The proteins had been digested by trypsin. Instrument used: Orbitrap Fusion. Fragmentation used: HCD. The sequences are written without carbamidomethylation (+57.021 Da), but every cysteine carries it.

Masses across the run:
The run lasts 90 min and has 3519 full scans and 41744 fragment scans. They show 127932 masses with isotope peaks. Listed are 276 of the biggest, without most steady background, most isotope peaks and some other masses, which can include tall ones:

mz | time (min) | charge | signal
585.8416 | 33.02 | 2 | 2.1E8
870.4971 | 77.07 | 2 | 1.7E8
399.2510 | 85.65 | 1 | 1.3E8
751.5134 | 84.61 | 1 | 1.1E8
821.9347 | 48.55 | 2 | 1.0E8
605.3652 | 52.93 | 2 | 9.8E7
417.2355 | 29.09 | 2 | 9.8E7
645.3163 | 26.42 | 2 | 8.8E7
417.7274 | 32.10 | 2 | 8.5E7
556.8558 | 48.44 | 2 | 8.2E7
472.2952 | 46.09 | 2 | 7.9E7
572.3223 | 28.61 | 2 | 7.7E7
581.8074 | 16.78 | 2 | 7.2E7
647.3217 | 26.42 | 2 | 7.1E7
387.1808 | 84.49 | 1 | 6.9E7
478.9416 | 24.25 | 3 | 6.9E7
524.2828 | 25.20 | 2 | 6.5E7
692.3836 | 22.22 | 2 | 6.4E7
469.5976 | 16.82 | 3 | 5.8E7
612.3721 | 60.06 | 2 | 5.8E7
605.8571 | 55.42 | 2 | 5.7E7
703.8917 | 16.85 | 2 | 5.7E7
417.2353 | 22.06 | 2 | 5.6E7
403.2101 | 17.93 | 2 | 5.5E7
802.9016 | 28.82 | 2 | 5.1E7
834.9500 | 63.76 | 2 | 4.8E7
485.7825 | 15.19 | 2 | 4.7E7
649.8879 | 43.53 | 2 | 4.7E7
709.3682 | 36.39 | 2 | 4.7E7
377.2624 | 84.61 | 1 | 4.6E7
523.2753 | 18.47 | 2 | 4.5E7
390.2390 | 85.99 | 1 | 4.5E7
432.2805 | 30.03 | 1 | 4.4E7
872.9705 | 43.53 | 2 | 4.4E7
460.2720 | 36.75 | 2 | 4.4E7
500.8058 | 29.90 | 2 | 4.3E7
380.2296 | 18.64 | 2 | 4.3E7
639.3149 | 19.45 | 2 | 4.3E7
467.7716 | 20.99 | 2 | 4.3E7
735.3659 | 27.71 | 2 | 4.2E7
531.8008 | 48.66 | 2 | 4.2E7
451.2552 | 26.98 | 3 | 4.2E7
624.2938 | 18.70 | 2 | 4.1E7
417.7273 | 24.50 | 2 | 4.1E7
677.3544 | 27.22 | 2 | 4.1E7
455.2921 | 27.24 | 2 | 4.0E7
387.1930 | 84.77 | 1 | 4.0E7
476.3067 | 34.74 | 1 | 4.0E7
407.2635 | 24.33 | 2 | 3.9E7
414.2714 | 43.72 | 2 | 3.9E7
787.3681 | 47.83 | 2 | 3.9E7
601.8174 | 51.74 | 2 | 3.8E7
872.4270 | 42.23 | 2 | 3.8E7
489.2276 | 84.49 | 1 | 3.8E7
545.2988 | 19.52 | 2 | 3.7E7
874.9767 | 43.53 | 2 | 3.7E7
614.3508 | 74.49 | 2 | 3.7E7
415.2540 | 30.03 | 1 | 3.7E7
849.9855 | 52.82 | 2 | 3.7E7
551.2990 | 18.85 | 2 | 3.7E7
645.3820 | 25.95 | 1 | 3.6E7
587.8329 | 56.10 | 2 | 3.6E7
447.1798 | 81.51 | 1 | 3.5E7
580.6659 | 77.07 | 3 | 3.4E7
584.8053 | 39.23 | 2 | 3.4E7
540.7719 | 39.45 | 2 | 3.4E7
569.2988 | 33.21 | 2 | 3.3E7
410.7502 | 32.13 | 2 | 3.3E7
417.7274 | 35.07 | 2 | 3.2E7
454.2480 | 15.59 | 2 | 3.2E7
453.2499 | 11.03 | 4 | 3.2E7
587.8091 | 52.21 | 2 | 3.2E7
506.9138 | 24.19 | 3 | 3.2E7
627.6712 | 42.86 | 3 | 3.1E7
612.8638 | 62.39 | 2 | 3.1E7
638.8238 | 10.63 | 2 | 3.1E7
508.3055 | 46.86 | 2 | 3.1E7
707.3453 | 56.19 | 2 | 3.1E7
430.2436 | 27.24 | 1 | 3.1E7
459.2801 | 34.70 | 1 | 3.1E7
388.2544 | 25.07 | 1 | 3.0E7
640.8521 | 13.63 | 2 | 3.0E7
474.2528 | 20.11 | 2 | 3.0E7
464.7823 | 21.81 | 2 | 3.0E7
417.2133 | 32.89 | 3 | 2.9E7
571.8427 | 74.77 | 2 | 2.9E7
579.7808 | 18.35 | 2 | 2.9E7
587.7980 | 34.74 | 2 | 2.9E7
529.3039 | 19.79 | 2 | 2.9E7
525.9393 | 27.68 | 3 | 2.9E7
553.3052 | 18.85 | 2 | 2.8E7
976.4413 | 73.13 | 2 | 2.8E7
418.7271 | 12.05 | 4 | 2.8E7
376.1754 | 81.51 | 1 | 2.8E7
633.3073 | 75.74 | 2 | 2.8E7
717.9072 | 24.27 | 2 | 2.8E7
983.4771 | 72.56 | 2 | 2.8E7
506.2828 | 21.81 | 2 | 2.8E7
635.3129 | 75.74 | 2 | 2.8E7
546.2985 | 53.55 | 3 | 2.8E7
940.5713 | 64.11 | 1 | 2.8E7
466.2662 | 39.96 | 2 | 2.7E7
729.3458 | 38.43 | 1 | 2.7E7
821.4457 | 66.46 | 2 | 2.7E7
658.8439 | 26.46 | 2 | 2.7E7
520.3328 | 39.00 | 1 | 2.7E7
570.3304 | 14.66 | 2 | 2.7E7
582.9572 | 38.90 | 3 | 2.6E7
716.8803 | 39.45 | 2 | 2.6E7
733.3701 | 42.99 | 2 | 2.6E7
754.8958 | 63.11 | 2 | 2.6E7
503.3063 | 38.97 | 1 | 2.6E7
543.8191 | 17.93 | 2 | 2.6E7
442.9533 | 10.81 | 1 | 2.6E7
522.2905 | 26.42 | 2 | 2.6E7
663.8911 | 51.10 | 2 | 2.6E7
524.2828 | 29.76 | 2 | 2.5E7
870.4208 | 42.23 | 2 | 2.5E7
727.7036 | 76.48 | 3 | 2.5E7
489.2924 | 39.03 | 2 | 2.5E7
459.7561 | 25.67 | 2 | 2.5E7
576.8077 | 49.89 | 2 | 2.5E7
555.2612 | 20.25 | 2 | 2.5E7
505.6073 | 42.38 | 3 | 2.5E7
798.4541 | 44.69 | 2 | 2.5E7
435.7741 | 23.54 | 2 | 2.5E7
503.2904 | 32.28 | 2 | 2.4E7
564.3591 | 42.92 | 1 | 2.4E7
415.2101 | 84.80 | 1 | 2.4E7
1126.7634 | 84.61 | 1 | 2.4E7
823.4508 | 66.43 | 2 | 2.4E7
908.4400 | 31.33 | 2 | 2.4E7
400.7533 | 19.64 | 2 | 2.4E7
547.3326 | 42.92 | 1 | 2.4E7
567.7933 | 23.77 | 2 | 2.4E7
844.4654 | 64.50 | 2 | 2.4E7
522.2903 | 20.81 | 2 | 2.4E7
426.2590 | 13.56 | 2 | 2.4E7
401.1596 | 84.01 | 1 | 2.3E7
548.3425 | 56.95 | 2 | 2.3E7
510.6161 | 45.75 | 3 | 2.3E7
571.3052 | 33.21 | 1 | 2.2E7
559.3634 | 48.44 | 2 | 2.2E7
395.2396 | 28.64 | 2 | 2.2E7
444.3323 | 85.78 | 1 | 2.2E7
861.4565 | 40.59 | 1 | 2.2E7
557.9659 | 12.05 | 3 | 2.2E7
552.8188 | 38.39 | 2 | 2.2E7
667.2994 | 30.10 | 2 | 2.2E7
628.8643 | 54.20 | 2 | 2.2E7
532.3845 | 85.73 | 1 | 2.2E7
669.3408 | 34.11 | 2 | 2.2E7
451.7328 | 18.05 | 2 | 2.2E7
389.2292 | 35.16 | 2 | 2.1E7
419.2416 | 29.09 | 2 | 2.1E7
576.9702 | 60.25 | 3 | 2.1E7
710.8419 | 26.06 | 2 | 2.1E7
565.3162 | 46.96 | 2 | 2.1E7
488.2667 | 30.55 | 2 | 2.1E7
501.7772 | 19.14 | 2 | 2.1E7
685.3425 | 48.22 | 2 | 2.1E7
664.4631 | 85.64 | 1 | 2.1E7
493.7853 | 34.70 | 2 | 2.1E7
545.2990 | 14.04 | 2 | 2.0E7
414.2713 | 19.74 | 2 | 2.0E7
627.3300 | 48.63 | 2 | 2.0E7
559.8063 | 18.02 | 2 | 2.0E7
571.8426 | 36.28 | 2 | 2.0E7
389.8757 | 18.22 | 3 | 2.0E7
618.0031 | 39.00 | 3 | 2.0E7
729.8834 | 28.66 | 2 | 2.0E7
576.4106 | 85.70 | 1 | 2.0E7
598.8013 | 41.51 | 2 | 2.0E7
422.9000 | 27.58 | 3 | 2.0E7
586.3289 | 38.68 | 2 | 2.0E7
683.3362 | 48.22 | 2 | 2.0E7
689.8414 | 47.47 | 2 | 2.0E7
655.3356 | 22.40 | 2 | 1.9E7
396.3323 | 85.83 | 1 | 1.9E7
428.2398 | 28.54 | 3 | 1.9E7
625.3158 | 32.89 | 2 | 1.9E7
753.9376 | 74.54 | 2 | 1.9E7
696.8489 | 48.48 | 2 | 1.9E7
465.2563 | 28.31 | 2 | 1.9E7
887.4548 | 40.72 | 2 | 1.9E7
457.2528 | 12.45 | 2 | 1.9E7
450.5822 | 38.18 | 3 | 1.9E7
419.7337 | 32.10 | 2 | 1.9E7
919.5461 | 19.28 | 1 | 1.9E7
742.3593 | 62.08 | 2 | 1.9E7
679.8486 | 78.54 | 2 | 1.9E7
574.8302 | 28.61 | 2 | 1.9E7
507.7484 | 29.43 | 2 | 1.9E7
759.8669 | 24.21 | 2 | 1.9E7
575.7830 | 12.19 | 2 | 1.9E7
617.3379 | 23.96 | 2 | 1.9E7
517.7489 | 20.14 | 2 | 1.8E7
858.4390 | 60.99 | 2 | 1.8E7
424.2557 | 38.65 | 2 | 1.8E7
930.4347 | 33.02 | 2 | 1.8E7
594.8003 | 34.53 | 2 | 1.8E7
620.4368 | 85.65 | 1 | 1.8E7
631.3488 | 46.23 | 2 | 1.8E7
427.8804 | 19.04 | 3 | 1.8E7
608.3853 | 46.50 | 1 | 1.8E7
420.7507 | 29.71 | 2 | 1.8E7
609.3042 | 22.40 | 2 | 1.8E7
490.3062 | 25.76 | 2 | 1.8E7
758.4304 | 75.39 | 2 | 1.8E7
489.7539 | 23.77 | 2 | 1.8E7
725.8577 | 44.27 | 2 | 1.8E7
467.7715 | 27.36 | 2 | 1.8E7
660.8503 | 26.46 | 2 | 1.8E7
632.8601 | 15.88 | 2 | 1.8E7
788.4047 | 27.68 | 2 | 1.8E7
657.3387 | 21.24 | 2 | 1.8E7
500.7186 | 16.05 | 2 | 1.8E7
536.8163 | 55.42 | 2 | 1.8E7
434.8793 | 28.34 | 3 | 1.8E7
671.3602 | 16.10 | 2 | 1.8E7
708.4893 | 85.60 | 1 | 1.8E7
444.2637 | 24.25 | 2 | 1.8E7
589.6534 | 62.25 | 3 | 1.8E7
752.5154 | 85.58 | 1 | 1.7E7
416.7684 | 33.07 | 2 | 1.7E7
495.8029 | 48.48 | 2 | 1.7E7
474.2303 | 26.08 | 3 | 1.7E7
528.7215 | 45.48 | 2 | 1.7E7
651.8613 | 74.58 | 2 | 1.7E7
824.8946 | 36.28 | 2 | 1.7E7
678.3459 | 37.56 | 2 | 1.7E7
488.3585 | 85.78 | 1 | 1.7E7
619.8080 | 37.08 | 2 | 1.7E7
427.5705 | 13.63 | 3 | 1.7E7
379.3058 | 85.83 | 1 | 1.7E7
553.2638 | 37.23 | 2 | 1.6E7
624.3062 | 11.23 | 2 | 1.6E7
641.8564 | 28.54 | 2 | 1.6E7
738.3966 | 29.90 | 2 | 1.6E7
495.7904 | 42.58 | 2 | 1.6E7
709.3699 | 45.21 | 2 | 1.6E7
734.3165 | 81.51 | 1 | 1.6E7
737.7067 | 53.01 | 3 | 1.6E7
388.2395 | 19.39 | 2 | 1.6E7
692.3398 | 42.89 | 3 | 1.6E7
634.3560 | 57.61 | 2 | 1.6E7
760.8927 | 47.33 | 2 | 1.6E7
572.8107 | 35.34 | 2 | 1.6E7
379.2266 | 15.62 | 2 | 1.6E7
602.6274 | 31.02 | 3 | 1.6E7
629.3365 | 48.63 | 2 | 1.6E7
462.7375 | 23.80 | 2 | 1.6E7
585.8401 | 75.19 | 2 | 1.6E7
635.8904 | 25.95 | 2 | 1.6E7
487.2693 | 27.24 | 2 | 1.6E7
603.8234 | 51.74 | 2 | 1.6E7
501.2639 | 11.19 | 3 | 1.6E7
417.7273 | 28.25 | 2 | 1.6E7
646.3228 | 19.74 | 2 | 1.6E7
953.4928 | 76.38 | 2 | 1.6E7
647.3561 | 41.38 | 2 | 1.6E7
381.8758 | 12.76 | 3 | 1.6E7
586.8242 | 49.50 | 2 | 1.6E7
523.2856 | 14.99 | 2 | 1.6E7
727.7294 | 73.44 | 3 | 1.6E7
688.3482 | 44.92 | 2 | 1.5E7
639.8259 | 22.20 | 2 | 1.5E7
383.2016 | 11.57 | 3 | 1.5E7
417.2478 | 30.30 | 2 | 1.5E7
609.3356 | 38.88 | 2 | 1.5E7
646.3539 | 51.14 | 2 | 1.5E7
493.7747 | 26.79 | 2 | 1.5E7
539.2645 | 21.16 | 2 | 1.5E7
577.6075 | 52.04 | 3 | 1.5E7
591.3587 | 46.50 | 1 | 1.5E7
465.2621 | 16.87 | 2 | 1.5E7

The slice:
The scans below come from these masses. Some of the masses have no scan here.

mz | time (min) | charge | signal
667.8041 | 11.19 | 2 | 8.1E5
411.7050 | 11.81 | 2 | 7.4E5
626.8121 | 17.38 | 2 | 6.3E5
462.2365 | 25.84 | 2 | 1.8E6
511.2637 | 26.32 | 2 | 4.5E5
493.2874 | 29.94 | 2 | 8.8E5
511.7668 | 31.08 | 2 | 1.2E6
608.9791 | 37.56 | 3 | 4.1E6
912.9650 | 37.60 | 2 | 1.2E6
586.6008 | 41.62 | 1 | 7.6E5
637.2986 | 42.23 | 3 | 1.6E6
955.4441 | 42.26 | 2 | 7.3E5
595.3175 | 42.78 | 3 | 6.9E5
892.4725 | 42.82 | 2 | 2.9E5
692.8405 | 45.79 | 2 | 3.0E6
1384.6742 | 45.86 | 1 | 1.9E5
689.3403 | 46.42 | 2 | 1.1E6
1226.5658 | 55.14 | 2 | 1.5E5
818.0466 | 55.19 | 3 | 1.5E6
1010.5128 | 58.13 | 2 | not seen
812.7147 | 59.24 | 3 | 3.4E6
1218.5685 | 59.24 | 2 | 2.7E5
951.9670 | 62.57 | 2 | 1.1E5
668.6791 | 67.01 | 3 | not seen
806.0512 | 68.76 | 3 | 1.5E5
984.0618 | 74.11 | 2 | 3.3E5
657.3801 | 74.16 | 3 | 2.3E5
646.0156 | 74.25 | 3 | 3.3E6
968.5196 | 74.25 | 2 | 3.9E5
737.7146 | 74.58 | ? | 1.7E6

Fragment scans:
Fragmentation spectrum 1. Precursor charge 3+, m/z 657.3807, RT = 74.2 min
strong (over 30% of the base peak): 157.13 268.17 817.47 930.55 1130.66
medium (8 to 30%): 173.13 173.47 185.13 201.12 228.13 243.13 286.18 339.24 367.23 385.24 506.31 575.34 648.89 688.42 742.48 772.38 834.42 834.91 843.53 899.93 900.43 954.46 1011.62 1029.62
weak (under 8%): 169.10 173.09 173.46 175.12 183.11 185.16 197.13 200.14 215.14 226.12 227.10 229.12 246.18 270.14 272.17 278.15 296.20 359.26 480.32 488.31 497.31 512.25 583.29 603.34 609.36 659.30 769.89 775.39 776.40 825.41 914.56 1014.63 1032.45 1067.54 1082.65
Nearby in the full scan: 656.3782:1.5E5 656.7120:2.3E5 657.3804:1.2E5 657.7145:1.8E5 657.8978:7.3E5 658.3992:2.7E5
Top candidate: VQDTTNLLAPATGAVIALAK at M+3 (0.90)
Identified fragments: 200.14 [a(2)+] | 201.12 [y(2)-NH3+] | 228.13 [b(2)+] | 385.24 [y(4)-NH3+] | 497.31 [y(11)-H2O++] | 506.31 [y(11)++] | 659.30 [b(6)+] | 742.48 [y(8)+] | 772.38 [b(7)+] | 843.53 [y(9)+] | 914.56 [y(10)+] | 1011.62 [y(11)+] | 1082.65 [y(12)+]

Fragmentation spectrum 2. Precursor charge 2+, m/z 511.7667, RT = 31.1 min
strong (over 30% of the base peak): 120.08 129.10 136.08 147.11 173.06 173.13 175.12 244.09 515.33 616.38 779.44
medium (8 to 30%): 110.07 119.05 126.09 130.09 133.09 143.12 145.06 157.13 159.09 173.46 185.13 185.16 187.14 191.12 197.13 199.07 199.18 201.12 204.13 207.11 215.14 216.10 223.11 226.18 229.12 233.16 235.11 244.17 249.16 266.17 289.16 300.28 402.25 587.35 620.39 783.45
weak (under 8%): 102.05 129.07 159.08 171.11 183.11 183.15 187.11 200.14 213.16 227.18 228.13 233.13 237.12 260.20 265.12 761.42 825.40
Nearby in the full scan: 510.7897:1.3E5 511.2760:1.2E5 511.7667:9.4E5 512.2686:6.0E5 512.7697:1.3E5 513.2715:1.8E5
Top candidate: DGAYTILNR (0.99)
Identified fragments: 136.08 [imm. Y] | 145.06 [a(2)+] | 173.06 [b(2)+] | 175.12 [y(1)+] | 216.10 [a(3)+] | 244.09 [b(3)+] | 289.16 [y(2)+] | 402.25 [y(3)+] | 515.33 [y(4)+] | 616.38 [y(5)+] | 779.44 [y(6)+]

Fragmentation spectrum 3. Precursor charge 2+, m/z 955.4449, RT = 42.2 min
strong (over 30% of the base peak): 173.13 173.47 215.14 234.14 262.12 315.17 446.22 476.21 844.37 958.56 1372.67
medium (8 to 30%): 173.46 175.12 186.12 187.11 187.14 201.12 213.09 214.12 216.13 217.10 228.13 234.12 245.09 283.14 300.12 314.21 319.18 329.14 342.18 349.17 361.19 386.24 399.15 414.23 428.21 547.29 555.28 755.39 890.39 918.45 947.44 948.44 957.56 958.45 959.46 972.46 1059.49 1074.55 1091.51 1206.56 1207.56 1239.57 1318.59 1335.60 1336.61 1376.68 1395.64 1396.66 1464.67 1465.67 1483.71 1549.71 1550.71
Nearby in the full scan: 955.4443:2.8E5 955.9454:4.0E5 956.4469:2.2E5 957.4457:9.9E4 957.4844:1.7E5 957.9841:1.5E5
Top candidate: FNVDVEFSKPDADPDSK (0.99)
Identified fragments: 216.13 [y(2)-H2O+] | 234.12 [a(2)+] | 234.14 [y(2)+] | 245.09 [b(2)-NH3+] | 262.12 [b(2)+] | 300.12 [internal-PDS] | 329.14 [internal-NVD] | 349.17 [y(3)+] | 361.19 [b(3)+] | 399.15 [internal-PDAD] | 428.21 [y(4)-H2O+] | 446.22 [y(4)+] | 476.21 [b(4)+] | 844.37 [y(8)+] | 972.46 [y(9)+] | 1059.49 [y(10)+] | 1206.56 [y(11)+] | 1207.56 [y(11)+ iso1] | 1335.60 [y(12)+] | 1336.61 [y(12)+ iso1] | 1464.67 [b(13)+] | 1465.67 [b(13)+ iso1] | 1549.71 [y(14)+] | 1550.71 [y(14)+ iso1]

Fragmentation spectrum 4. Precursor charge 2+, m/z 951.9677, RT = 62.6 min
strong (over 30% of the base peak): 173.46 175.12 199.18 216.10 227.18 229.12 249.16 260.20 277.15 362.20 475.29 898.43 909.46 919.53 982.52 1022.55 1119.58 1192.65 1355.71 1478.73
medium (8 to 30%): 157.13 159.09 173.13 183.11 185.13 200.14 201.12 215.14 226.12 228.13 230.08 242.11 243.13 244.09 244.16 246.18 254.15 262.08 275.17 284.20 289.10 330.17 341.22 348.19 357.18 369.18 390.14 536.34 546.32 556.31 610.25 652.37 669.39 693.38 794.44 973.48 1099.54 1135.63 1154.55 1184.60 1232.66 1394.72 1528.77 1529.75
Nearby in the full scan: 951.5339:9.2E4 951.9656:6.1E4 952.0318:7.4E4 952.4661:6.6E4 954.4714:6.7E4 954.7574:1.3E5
Top candidate: GTTCQYGLIDTFALSQK (0.99)
Identified fragments: 242.11 [b(3)-H2O+] | 275.17 [y(2)+] | 284.20 [internal-GLI] | 330.17 [internal-IDT] | 362.20 [y(3)+] | 390.14 [internal-TCQ] | 475.29 [y(4)+] | 546.32 [y(5)+] | 693.38 [y(6)+] | 794.44 [y(7)+] | 909.46 [y(8)+] | 1022.55 [y(9)+] | 1135.63 [y(10)+] | 1192.65 [y(11)+] | 1355.71 [y(12)+]

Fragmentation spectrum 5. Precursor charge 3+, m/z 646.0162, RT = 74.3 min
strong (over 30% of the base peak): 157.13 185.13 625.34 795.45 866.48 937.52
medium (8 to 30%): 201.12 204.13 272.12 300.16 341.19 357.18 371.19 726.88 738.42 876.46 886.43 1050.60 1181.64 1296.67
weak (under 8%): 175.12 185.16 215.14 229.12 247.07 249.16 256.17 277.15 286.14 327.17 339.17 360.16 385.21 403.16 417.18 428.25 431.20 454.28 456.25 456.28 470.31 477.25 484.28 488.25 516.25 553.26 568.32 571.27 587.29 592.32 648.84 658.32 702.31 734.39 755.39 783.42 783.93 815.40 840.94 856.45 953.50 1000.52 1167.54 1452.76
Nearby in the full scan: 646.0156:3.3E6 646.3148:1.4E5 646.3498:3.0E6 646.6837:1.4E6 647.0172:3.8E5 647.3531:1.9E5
Top candidate: AIADLGVDMLAAGIGNIHGK (0.99)
Identified fragments: 157.13 [a(2)+] | 185.13 [b(2)+] | 201.12 [internal-DL-CO] | 204.13 [y(2)+] | 229.12 [internal-DL] | 247.07 [internal-DM] | 256.17 [b(3)+] | 272.12 [internal-GVD] | 286.14 [internal-DLG] | 300.16 [internal-IAD] | 341.19 [y(3)+] | 357.18 [internal-ADLG] | 360.16 [internal-DML] | 371.19 [b(4)+] | 385.21 [internal-DLGV] | 403.16 [internal-GVDM] | 431.20 [internal-DMLA] | 454.28 [y(4)+] | 456.28 [a(5)+] | 484.28 [b(5)+] | 568.32 [y(5)+] | 625.34 [y(6)+] | 648.84 [y(13)++] | 726.88 [y(15)++] | 738.42 [y(7)+] | 755.39 [b(8)+] | 783.42 [y(16)++] | 783.93 [y(16)++ iso1] | 795.45 [y(8)+] | 840.94 [y(17)++] | 866.48 [y(9)+] | 876.46 [y(18)++] | 886.43 [b(9)+] | 937.52 [y(10)+] | 1050.60 [y(11)+] | 1181.64 [y(12)+] | 1296.67 [y(13)+] | 1452.76 [y(15)+]

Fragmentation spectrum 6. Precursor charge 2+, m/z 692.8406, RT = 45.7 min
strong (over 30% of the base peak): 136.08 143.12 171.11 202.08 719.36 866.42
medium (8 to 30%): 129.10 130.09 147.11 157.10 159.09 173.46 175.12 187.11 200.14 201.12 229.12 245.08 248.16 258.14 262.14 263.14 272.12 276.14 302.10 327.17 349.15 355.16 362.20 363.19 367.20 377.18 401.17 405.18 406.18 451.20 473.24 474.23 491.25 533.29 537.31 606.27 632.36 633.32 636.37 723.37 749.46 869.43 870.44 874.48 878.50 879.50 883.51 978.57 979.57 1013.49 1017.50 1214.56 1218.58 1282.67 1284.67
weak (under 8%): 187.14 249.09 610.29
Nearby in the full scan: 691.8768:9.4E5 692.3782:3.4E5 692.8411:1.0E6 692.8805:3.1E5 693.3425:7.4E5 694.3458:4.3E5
Top candidate: AVSNFFLDENTK (0.99)
Identified fragments: 129.10 [y(1)-H2O+] | 130.09 [y(1)-NH3+] | 143.12 [a(2)+] | 147.11 [y(1)+] | 171.11 [b(2)+] | 248.16 [y(2)+] | 258.14 [b(3)+] | 349.15 [internal-SNF] | 355.16 [b(4)-NH3+] | 362.20 [y(3)+] | 473.24 [y(4)-H2O+] | 491.25 [y(4)+] | 606.27 [y(5)+] | 719.36 [y(6)+] | 866.42 [y(7)+] | 1013.49 [y(8)+] | 1214.56 [y(10)+]

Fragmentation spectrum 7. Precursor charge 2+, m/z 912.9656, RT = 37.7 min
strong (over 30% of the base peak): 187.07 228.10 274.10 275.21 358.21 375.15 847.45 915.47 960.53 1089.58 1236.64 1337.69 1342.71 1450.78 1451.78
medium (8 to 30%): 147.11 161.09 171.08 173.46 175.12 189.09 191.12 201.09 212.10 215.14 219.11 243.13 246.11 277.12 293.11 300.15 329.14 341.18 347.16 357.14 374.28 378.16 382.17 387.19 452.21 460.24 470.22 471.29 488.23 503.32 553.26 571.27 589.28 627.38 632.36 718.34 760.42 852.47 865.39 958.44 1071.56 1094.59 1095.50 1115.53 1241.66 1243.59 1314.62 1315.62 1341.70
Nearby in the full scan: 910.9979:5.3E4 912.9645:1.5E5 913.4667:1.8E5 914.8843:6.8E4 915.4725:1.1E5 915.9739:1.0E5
Top candidate: TSGELTFEISQEEVKK (0.99)
Identified fragments: 147.11 [y(1)+] | 161.09 [a(2)+] | 171.08 [b(2)-H2O+] | 187.07 [internal-GE] | 189.09 [b(2)+] | 215.14 [internal-LT] | 228.10 [b(3)-H2O+] | 243.13 [internal-EL] | 246.11 [b(3)+] | 274.10 [internal-SGE] | 275.21 [y(2)+] | 277.12 [internal-FE] | 300.15 [internal-GEL] | 347.16 [a(4)+] | 357.14 [b(4)-H2O+] | 374.28 [y(3)+] | 375.15 [b(4)+] | 378.16 [internal-TFE] | 387.19 [internal-SGEL] | 460.24 [a(5)+] | 470.22 [b(5)-H2O+] | 488.23 [b(5)+] | 503.32 [y(4)+] | 571.27 [b(6)-H2O+] | 589.28 [b(6)+] | 632.36 [y(5)+] | 718.34 [b(7)-H2O+] | 760.42 [y(6)+] | 847.45 [y(7)+] | 865.39 [b(8)+] | 960.53 [y(8)+] | 1071.56 [y(9)-H2O+] | 1089.58 [y(9)+] | 1236.64 [y(10)+] | 1337.69 [y(11)+] | 1450.78 [y(12)+] | 1451.78 [y(12)+ iso1]

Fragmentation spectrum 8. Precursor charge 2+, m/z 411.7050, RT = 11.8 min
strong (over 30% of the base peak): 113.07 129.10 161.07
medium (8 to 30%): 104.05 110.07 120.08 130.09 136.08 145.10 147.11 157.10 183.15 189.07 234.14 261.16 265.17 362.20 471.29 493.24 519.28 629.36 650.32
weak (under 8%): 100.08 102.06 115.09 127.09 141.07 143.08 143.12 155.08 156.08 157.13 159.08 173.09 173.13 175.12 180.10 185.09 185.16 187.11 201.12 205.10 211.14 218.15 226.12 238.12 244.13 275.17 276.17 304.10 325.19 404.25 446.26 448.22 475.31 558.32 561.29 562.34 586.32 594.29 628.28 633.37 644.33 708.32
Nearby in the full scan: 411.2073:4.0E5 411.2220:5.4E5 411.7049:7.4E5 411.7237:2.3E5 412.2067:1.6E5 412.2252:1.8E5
Top candidate: ATMDGLSK (0.95)
Identified fragments: 104.05 [imm. M] | 129.10 [y(1)-H2O+] | 130.09 [y(1)-NH3+] | 145.10 [a(2)+] | 147.11 [y(1)+] | 155.08 [b(2)-H2O+] | 173.09 [b(2)+] | 234.14 [y(2)+] | 404.25 [y(4)+] | 519.28 [y(5)+] | 650.32 [y(6)+]

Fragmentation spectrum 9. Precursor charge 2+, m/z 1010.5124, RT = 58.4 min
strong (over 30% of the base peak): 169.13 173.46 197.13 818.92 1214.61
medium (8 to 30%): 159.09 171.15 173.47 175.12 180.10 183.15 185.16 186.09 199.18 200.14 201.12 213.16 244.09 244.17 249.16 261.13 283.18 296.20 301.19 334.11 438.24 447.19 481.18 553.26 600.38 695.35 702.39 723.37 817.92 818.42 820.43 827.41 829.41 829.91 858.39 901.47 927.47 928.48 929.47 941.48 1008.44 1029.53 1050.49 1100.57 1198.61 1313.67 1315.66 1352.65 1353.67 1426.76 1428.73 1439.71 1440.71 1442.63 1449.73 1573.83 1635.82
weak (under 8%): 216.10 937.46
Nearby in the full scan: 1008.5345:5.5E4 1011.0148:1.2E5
Top candidate: LM[+15.9949]GEFLVNAQGEDVVAGVR (0.99)
Identified fragments: 175.12 [y(1)+] | 197.13 [b(2)-CH4SO+] | 261.13 [b(2)+] | 334.11 [internal-M[+15.9949]GE] | 447.19 [b(4)+] | 481.18 [internal-M[+15.9949]GEF] | 600.38 [y(6)+] | 901.47 [y(9)+] | 1029.53 [y(10)+] | 1100.57 [y(11)+] | 1214.61 [y(12)+] | 1313.67 [y(13)+] | 1426.76 [y(14)+] | 1573.83 [y(15)+]

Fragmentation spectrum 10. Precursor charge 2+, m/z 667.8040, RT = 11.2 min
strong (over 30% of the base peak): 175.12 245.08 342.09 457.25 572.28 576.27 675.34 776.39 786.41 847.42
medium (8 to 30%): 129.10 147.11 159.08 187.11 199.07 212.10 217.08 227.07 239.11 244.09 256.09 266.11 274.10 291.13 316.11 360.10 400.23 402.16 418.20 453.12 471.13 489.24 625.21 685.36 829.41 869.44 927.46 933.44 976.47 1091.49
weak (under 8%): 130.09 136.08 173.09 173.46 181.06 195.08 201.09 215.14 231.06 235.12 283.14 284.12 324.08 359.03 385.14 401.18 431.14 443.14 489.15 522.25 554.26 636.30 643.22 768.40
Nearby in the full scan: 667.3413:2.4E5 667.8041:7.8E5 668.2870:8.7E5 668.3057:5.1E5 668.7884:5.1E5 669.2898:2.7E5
Top candidate: TGDQM[+15.9949]TLDGPQR (0.99)
Identified fragments: 159.08 [b(2)+] | 175.12 [y(1)+] | 256.09 [b(3)-H2O+] | 274.10 [b(3)+] | 283.14 [internal-GPQ] | 385.14 [b(4)-NH3+] | 400.23 [y(3)+] | 402.16 [b(4)+] | 457.25 [y(4)+] | 522.25 [y(9)-H2O++] | 572.28 [y(5)+] | 685.36 [y(6)+] | 768.40 [y(7)-H2O+] | 786.41 [y(7)+] | 869.44 [y(8)-CH4SO+] | 933.44 [y(8)+]

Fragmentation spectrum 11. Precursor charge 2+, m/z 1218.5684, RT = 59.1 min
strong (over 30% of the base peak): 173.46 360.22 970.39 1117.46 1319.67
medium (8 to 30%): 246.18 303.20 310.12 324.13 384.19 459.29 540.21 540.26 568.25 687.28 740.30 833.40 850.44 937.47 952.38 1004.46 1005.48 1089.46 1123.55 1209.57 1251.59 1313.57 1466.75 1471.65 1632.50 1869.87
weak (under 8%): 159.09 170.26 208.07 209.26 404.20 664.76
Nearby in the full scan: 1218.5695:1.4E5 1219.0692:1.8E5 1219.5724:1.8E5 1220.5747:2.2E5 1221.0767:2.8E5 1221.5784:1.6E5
Top candidate: MLGEHGDTEFPVWSYNNVGGVK (0.99)
Identified fragments: 159.09 [imm. W] | 246.18 [y(2)+] | 303.20 [y(3)+] | 310.12 [internal-HGD] | 324.13 [internal-GEH] | 360.22 [y(4)+] | 459.29 [y(5)+] | 540.26 [a(5)+] | 568.25 [b(5)+] | 740.30 [b(7)+] | 850.44 [y(8)+] | 937.47 [y(9)+] | 952.38 [b(9)-H2O+] | 970.39 [b(9)+] | 1089.46 [a(10)+] | 1117.46 [b(10)+] | 1123.55 [y(10)+] | 1209.57 [prec-H2O++] | 1313.57 [b(12)+] | 1319.67 [y(12)+] | 1466.75 [y(13)+]

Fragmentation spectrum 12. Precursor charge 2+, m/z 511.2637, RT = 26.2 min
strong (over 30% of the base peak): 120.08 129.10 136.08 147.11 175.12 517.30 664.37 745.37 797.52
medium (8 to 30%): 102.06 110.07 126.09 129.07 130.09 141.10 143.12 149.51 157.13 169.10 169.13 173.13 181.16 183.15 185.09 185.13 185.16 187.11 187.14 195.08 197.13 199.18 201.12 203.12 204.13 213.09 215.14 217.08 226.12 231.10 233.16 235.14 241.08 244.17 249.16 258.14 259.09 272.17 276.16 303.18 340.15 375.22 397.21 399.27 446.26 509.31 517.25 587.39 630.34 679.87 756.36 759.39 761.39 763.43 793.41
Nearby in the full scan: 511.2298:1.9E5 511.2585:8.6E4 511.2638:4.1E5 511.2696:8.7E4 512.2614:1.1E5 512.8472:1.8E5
Top candidate: EEVFAAVEK (0.99)
Identified fragments: 102.06 [a(1)+] | 120.08 [imm. F] | 129.10 [y(1)-H2O+] | 130.09 [y(1)-NH3+] | 147.11 [y(1)+] | 231.10 [a(2)+] | 241.08 [b(2)-H2O+] | 258.14 [y(2)-H2O+] | 259.09 [b(2)+] | 276.16 [y(2)+] | 340.15 [b(3)-H2O+] | 375.22 [y(3)+] | 446.26 [y(4)+] | 517.30 [y(5)+] | 664.37 [y(6)+] | 763.43 [y(7)+]

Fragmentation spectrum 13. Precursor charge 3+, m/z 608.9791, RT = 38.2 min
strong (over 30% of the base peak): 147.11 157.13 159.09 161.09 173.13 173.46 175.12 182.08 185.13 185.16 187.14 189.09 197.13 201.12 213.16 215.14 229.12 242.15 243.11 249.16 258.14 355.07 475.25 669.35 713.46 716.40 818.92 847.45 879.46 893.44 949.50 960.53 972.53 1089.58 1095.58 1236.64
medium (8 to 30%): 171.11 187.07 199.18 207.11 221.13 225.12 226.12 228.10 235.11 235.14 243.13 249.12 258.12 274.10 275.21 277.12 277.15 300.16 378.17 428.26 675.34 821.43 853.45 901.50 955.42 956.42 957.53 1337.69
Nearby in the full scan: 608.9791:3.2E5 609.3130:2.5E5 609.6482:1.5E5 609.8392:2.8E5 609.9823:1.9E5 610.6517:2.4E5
The same neutral mass as scan 7, in a different charge state and at about the same time. The peaks in common include scan 7's b(2)+, y(1)+, y(2)+, y(7)+, y(8)+, y(9)+, y(10)+ and y(11)+.
Top candidate: TSGELTFEISQEEVKK (0.99)
Identified fragments: 147.11 [y(1)+] | 161.09 [a(2)+] | 189.09 [b(2)+] | 228.10 [b(3)-H2O+] | 274.10 [internal-SGE] | 275.21 [y(2)+] | 300.16 [internal-GEL] | 378.17 [internal-TFE] | 669.35 [y(11)++] | 818.92 [y(14)++] | 847.45 [y(7)+] | 960.53 [y(8)+] | 1089.58 [y(9)+] | 1236.64 [y(10)+] | 1337.69 [y(11)+]

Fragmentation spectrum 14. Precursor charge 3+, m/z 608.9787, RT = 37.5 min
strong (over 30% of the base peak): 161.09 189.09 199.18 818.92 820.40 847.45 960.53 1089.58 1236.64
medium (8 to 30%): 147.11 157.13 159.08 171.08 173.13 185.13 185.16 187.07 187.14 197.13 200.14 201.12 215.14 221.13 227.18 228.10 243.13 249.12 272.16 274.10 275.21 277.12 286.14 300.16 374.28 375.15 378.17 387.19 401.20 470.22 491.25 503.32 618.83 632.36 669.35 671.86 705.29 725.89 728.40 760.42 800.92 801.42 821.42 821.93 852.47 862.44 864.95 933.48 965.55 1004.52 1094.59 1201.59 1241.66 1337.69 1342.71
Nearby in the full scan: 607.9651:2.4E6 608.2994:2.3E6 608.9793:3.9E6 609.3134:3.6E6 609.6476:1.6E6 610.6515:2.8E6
The same precursor as scan 13. Shared peaks include that scan's y(2)+, y(7)+, y(8)+, y(9)+, y(10)+, y(11)+, y(11)++ and y(14)++.
Top candidate: TSGELTFEISQEEVKK (0.99)
Identified fragments: 147.11 [y(1)+] | 159.08 [internal-GE-CO] | 161.09 [a(2)+] | 171.08 [b(2)-H2O+] | 173.13 [internal-IS-CO] | 187.07 [internal-GE] | 187.14 [internal-LT-CO] | 189.09 [b(2)+] | 197.13 [internal-LT-H2O] | 201.12 [internal-IS] | 215.14 [internal-LT] | 221.13 [internal-TF-CO] | 228.10 [b(3)-H2O+] | 243.13 [internal-EL] | 249.12 [internal-TF] | 274.10 [internal-SGE] | 275.21 [y(2)+] | 277.12 [internal-FE] | 300.16 [internal-GEL] | 374.28 [y(3)+] | 375.15 [b(4)+] | 378.17 [internal-TFE] | 387.19 [internal-SGEL] | 401.20 [internal-GELT] | 470.22 [b(5)-H2O+] | 491.25 [internal-ELTF] | 503.32 [y(4)+] | 618.83 [y(10)++] | 632.36 [y(5)+] | 669.35 [y(11)++] | 725.89 [y(12)++] | 760.42 [y(6)+] | 818.92 [y(14)++] | 847.45 [y(7)+] | 862.44 [y(15)++] | 960.53 [y(8)+] | 1089.58 [y(9)+] | 1236.64 [y(10)+] | 1337.69 [y(11)+]

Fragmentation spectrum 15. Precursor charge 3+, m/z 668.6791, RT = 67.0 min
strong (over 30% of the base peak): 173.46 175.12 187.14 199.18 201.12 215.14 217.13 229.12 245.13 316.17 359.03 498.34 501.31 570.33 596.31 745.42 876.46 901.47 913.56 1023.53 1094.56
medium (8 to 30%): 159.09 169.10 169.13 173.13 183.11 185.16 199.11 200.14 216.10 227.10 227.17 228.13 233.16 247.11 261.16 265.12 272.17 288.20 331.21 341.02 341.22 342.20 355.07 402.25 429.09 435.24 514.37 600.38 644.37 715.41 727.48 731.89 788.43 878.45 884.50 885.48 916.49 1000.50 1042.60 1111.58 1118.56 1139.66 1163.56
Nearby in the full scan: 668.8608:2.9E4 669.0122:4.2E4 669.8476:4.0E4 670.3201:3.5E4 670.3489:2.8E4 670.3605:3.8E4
Compared with scan 9, the neutral mass is about 15.99 Da lighter. The peaks in common include that scan's y(1)+, y(6)+ and y(9)+. Shifted by that mass: scan 9's b(2)+ to 245.13.
Top candidate: LMGEFLVNAQGEDVVAGVR (0.90)
Identified fragments: 175.12 [y(1)+] | 217.13 [a(2)+] | 245.13 [b(2)+] | 331.21 [y(3)+] | 402.25 [y(4)+] | 501.31 [y(5)+] | 600.38 [y(6)+] | 715.41 [y(7)+] | 901.47 [y(9)+]

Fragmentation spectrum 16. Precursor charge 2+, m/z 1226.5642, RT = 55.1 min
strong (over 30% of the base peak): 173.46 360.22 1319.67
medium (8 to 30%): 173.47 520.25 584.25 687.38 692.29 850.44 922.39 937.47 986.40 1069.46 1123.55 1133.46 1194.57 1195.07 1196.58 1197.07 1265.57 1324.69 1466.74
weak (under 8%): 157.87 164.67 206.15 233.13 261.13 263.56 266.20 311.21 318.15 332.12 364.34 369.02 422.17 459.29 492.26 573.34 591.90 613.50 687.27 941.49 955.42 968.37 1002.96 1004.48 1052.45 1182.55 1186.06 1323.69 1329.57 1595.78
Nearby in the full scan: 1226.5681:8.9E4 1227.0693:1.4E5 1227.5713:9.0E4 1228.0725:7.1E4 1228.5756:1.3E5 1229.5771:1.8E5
Compared with scan 11, this peptide measures about 15.99 Da heavier. The peaks in common include that scan's y(4)+, y(5)+, y(8)+, y(9)+, y(10)+, y(12)+ and y(13)+. Moved by the same mass: that scan's b(5)+ to 584.25, b(9)+ to 986.40, b(10)+ to 1133.46, b(12)+ to 1329.57.
Top candidate: M[+15.9949]LGEHGDTEFPVWSYNNVGGVK (0.98)
Identified fragments: 233.13 [a(2)+] | 261.13 [b(2)+] | 318.15 [b(3)+] | 360.22 [y(4)+] | 459.29 [y(5)+] | 520.25 [b(5)-CH4SO+] | 573.34 [y(6)+] | 584.25 [b(5)+] | 687.38 [y(7)+] | 692.29 [b(7)-CH4SO+] | 850.44 [y(8)+] | 922.39 [b(9)-CH4SO+] | 937.47 [y(9)+] | 968.37 [b(9)-H2O+] | 986.40 [b(9)+] | 1069.46 [b(10)-CH4SO+] | 1123.55 [y(10)+] | 1133.46 [b(10)+] | 1194.57 [prec-CH4SO++] | 1195.07 [prec-CH4SO++ iso1] | 1265.57 [b(12)-CH4SO+] | 1319.67 [y(12)+] | 1329.57 [b(12)+] | 1466.74 [y(13)+] | 1595.78 [y(14)+]

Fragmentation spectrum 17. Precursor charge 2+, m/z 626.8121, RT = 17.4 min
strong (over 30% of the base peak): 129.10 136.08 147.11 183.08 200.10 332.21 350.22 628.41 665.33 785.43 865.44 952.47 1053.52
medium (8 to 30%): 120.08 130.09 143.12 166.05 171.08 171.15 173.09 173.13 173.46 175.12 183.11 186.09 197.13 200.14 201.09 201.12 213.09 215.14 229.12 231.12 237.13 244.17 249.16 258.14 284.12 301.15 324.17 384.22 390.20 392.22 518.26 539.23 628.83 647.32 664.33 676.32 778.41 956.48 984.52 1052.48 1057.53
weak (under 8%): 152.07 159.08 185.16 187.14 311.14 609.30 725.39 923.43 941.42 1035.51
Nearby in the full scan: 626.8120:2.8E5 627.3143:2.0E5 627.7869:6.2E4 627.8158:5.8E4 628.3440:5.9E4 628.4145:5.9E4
Top candidate: AQTSSIFQNEK (0.99)
Identified fragments: 120.08 [imm. F] | 129.10 [y(1)-H2O+] | 130.09 [y(1)-NH3+] | 147.11 [y(1)+] | 183.08 [b(2)-NH3+] | 200.10 [b(2)+] | 258.14 [y(2)-H2O+] | 284.12 [b(3)-NH3+] | 301.15 [b(3)+] | 390.20 [y(3)+] | 518.26 [y(4)+] | 647.32 [y(5)-H2O+] | 665.33 [y(5)+] | 778.41 [y(6)+] | 865.44 [y(7)+] | 952.47 [y(8)+] | 1035.51 [y(9)-H2O+] | 1053.52 [y(9)+]

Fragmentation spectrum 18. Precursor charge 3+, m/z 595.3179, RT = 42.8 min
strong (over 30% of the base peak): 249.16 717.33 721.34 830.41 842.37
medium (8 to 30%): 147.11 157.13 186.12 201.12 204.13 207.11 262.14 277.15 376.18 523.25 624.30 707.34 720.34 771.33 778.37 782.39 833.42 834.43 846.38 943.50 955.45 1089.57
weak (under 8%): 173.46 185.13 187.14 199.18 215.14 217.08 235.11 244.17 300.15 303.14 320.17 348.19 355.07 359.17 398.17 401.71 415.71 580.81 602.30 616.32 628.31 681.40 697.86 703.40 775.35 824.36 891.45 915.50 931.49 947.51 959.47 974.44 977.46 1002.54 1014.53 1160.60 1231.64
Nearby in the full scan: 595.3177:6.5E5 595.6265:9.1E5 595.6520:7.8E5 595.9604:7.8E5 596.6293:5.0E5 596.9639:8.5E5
Top candidate: IYIYAAGTSYHAGLVGK (0.99)
Identified fragments: 147.11 [y(1)+] | 186.12 [y(2)-H2O+] | 204.13 [y(2)+] | 249.16 [a(2)+] | 277.15 [b(2)+] | 580.81 [y(12)++] | 616.32 [y(13)++] | 681.40 [y(7)+] | 697.86 [y(14)++] | 931.49 [y(9)+] | 1014.53 [y(10)-H2O+] | 1089.57 [y(11)+] | 1160.60 [y(12)+] | 1231.64 [y(13)+]
Another precursor seems to contribute: YRPNADIIAM[+15.9949]TFNDK/3 at m/z 595.63, with 262.14 [y(2)+] | 320.17 [b(2)+] | 376.18 [y(3)+] | 523.25 [y(4)+] | 602.30 [b(5)+] | 624.30 [y(5)+] | 717.33 [b(6)+] | 771.33 [y(6)+] | 830.41 [b(7)+] | 842.37 [y(7)+] | 943.50 [b(8)+] | 955.45 [y(8)+]

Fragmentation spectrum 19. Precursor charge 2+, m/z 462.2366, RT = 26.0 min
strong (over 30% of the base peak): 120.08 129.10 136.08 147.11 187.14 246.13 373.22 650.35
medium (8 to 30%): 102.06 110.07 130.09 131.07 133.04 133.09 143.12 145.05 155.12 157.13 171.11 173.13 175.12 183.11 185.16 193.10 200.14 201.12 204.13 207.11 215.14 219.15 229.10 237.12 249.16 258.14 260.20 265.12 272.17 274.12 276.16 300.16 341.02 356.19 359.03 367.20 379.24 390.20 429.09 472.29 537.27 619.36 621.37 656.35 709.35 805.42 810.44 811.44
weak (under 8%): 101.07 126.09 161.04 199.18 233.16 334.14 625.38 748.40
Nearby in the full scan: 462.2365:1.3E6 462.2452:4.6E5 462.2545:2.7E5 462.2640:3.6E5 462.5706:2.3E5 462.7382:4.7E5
Top candidate: CILFNEK (0.99)
Identified fragments: 102.06 [imm. E] | 120.08 [imm. F] | 129.10 [y(1)-H2O+] | 130.09 [y(1)-NH3+] | 133.04 [a(1)+] | 147.11 [y(1)+] | 246.13 [a(2)+] | 258.14 [y(2)-H2O+] | 274.12 [b(2)+] | 276.16 [y(2)+] | 373.22 [y(6)-H2O++] | 390.20 [y(3)+] | 537.27 [y(4)+] | 650.35 [y(5)+]

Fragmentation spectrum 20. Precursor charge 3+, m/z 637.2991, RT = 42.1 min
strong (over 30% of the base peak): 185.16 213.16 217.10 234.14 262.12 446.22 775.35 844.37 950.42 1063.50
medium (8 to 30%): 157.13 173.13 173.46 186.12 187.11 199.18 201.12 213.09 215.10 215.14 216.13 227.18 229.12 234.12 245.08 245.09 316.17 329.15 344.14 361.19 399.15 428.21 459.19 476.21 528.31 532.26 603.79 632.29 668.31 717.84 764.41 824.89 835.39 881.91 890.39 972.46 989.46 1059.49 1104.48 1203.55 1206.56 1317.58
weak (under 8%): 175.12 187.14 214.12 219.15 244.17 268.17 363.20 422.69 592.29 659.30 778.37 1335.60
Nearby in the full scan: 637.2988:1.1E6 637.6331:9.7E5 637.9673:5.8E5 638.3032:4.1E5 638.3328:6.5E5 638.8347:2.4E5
Same neutral mass as scan 3, in a different charge state and at about the same time. The peaks in common include that scan's b(4)+, y(2)+, y(4)+, y(8)+, y(9)+, y(10)+, y(11)+ and y(12)+.
Top candidate: FNVDVEFSKPDADPDSK (0.99)
Identified fragments: 186.12 [internal-NV-CO] | 201.12 [internal-VE-CO] | 213.09 [internal-PD] | 214.12 [internal-NV] | 215.10 [y(4)-NH3++] | 216.13 [y(2)-H2O+] | 229.12 [internal-VE] | 234.12 [a(2)+] | 234.14 [y(2)+] | 245.09 [b(2)-NH3+] | 262.12 [b(2)+] | 329.15 [internal-NVD] | 344.14 [internal-DVE] | 361.19 [b(3)+] | 363.20 [internal-FSK] | 399.15 [internal-PDAD] | 422.69 [y(8)++] | 428.21 [y(4)-H2O+] | 446.22 [y(4)+] | 459.19 [b(4)-NH3+] | 476.21 [b(4)+] | 603.79 [y(11)++] | 632.29 [y(6)+] | 659.30 [y(12)-H2O++] | 668.31 [y(12)++] | 717.84 [y(13)++] | 775.35 [y(14)++] | 824.89 [y(15)++] | 844.37 [y(8)+] | 881.91 [y(16)++] | 972.46 [y(9)+] | 1059.49 [y(10)+] | 1206.56 [y(11)+] | 1335.60 [y(12)+]

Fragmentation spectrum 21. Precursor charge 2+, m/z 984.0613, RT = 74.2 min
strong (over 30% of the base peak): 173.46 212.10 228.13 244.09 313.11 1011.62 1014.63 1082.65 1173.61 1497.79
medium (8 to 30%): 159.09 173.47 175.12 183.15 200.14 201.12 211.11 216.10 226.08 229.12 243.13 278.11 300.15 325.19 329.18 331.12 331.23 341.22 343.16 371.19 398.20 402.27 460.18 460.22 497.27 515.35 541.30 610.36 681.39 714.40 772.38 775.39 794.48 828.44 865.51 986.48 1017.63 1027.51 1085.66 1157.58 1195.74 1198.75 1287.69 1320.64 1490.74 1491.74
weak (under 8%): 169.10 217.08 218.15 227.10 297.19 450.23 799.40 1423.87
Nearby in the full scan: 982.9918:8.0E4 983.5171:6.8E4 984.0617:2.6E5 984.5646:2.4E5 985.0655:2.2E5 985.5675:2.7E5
Top candidate: VQDTTNLLAPATGAVIALAK (0.90)
Identified fragments: 200.14 [a(2)+] | 201.12 [y(2)-NH3+] | 211.11 [b(2)-NH3+] | 218.15 [y(2)+] | 228.13 [b(2)+] | 329.18 [internal-TNL] | 331.23 [y(3)+] | 341.22 [internal-NLL] | 343.16 [b(3)+] | 398.20 [internal-PATGA] | 402.27 [y(4)+] | 497.27 [internal-PATGAV] | 515.35 [y(5)+] | 772.38 [b(7)+] | 1011.62 [y(11)+] | 1082.65 [y(12)+] | 1195.74 [y(13)+]

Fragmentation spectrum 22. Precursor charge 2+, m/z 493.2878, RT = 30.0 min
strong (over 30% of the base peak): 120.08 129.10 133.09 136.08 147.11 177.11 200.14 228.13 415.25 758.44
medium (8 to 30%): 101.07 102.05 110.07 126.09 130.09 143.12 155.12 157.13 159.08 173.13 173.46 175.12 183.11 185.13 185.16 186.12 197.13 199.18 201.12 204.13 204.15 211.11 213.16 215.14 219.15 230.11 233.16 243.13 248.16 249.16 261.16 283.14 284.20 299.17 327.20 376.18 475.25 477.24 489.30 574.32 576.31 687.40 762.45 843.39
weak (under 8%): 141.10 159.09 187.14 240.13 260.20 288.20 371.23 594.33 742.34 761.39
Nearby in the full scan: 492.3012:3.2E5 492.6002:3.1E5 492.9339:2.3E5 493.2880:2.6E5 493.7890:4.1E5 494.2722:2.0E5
Top candidate: NLALVVGDGK (0.99)
Identified fragments: 129.10 [y(1)-H2O+] | 130.09 [y(1)-NH3+] | 147.11 [y(1)+] | 186.12 [y(2)-H2O+] | 200.14 [a(2)+] | 204.13 [y(2)+] | 211.11 [b(2)-NH3+] | 228.13 [b(2)+] | 284.20 [internal-ALV] | 299.17 [b(3)+] | 376.18 [y(4)+] | 475.25 [y(5)+] | 574.32 [y(6)+] | 687.40 [y(7)+] | 758.44 [y(8)+]

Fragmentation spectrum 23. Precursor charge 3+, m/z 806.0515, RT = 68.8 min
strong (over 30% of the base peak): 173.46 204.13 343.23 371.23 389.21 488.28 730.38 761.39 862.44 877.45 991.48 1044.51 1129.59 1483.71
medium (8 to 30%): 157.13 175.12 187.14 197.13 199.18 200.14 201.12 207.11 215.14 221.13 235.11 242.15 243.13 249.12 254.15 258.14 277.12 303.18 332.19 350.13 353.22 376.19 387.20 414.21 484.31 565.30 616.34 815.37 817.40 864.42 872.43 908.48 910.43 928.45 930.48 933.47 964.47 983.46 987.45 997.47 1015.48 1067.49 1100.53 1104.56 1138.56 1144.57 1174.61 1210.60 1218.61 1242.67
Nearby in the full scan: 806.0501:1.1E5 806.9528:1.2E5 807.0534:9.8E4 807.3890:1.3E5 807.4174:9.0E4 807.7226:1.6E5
Top candidate: LYHANDTISFDNFFNQVGQGK at M+1 (0.99)
Identified fragments: 204.13 [y(2)+] | 332.19 [y(3)+] | 350.13 [internal-SFD] | 389.21 [y(4)+] | 414.21 [b(3)+] | 488.28 [y(5)+] | 616.34 [y(6)+] | 730.38 [y(7)+] | 815.37 [b(7)+] | 877.45 [y(8)+] | 910.43 [b(8)-H2O+] | 928.45 [b(8)+] | 997.47 [b(9)-H2O+] | 1015.48 [b(9)+] | 1138.56 [y(10)+]

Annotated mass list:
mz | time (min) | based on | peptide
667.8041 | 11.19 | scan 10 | TGDQM[+15.9949]TLDGPQR
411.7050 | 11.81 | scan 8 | ATMDGLSK
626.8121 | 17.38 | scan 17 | AQTSSIFQNEK
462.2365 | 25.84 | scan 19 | CILFNEK
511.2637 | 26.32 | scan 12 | EEVFAAVEK
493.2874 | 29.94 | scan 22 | NLALVVGDGK
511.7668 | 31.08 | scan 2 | DGAYTILNR
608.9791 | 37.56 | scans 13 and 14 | TSGELTFEISQEEVKK
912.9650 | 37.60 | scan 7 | TSGELTFEISQEEVKK
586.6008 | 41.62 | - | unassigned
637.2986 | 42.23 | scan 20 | FNVDVEFSKPDADPDSK
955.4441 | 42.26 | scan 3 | FNVDVEFSKPDADPDSK
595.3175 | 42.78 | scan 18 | IYIYAAGTSYHAGLVGK
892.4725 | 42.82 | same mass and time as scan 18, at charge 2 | IYIYAAGTSYHAGLVGK
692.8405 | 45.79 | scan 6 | AVSNFFLDENTK
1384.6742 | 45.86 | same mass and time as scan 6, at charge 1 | AVSNFFLDENTK
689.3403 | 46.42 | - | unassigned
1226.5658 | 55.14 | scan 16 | M[+15.9949]LGEHGDTEFPVWSYNNVGGVK
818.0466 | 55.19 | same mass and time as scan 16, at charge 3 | M[+15.9949]LGEHGDTEFPVWSYNNVGGVK
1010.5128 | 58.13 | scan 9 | LM[+15.9949]GEFLVNAQGEDVVAGVR
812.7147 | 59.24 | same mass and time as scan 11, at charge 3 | MLGEHGDTEFPVWSYNNVGGVK
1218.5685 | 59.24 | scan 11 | MLGEHGDTEFPVWSYNNVGGVK
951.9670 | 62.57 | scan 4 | GTTCQYGLIDTFALSQK
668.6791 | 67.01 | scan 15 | LMGEFLVNAQGEDVVAGVR
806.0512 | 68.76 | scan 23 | LYHANDTISFDNFFNQVGQGK at M+1
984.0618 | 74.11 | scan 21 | VQDTTNLLAPATGAVIALAK
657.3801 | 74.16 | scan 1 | VQDTTNLLAPATGAVIALAK at M+3
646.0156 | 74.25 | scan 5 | AIADLGVDMLAAGIGNIHGK
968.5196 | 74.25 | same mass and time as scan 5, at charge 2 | AIADLGVDMLAAGIGNIHGK
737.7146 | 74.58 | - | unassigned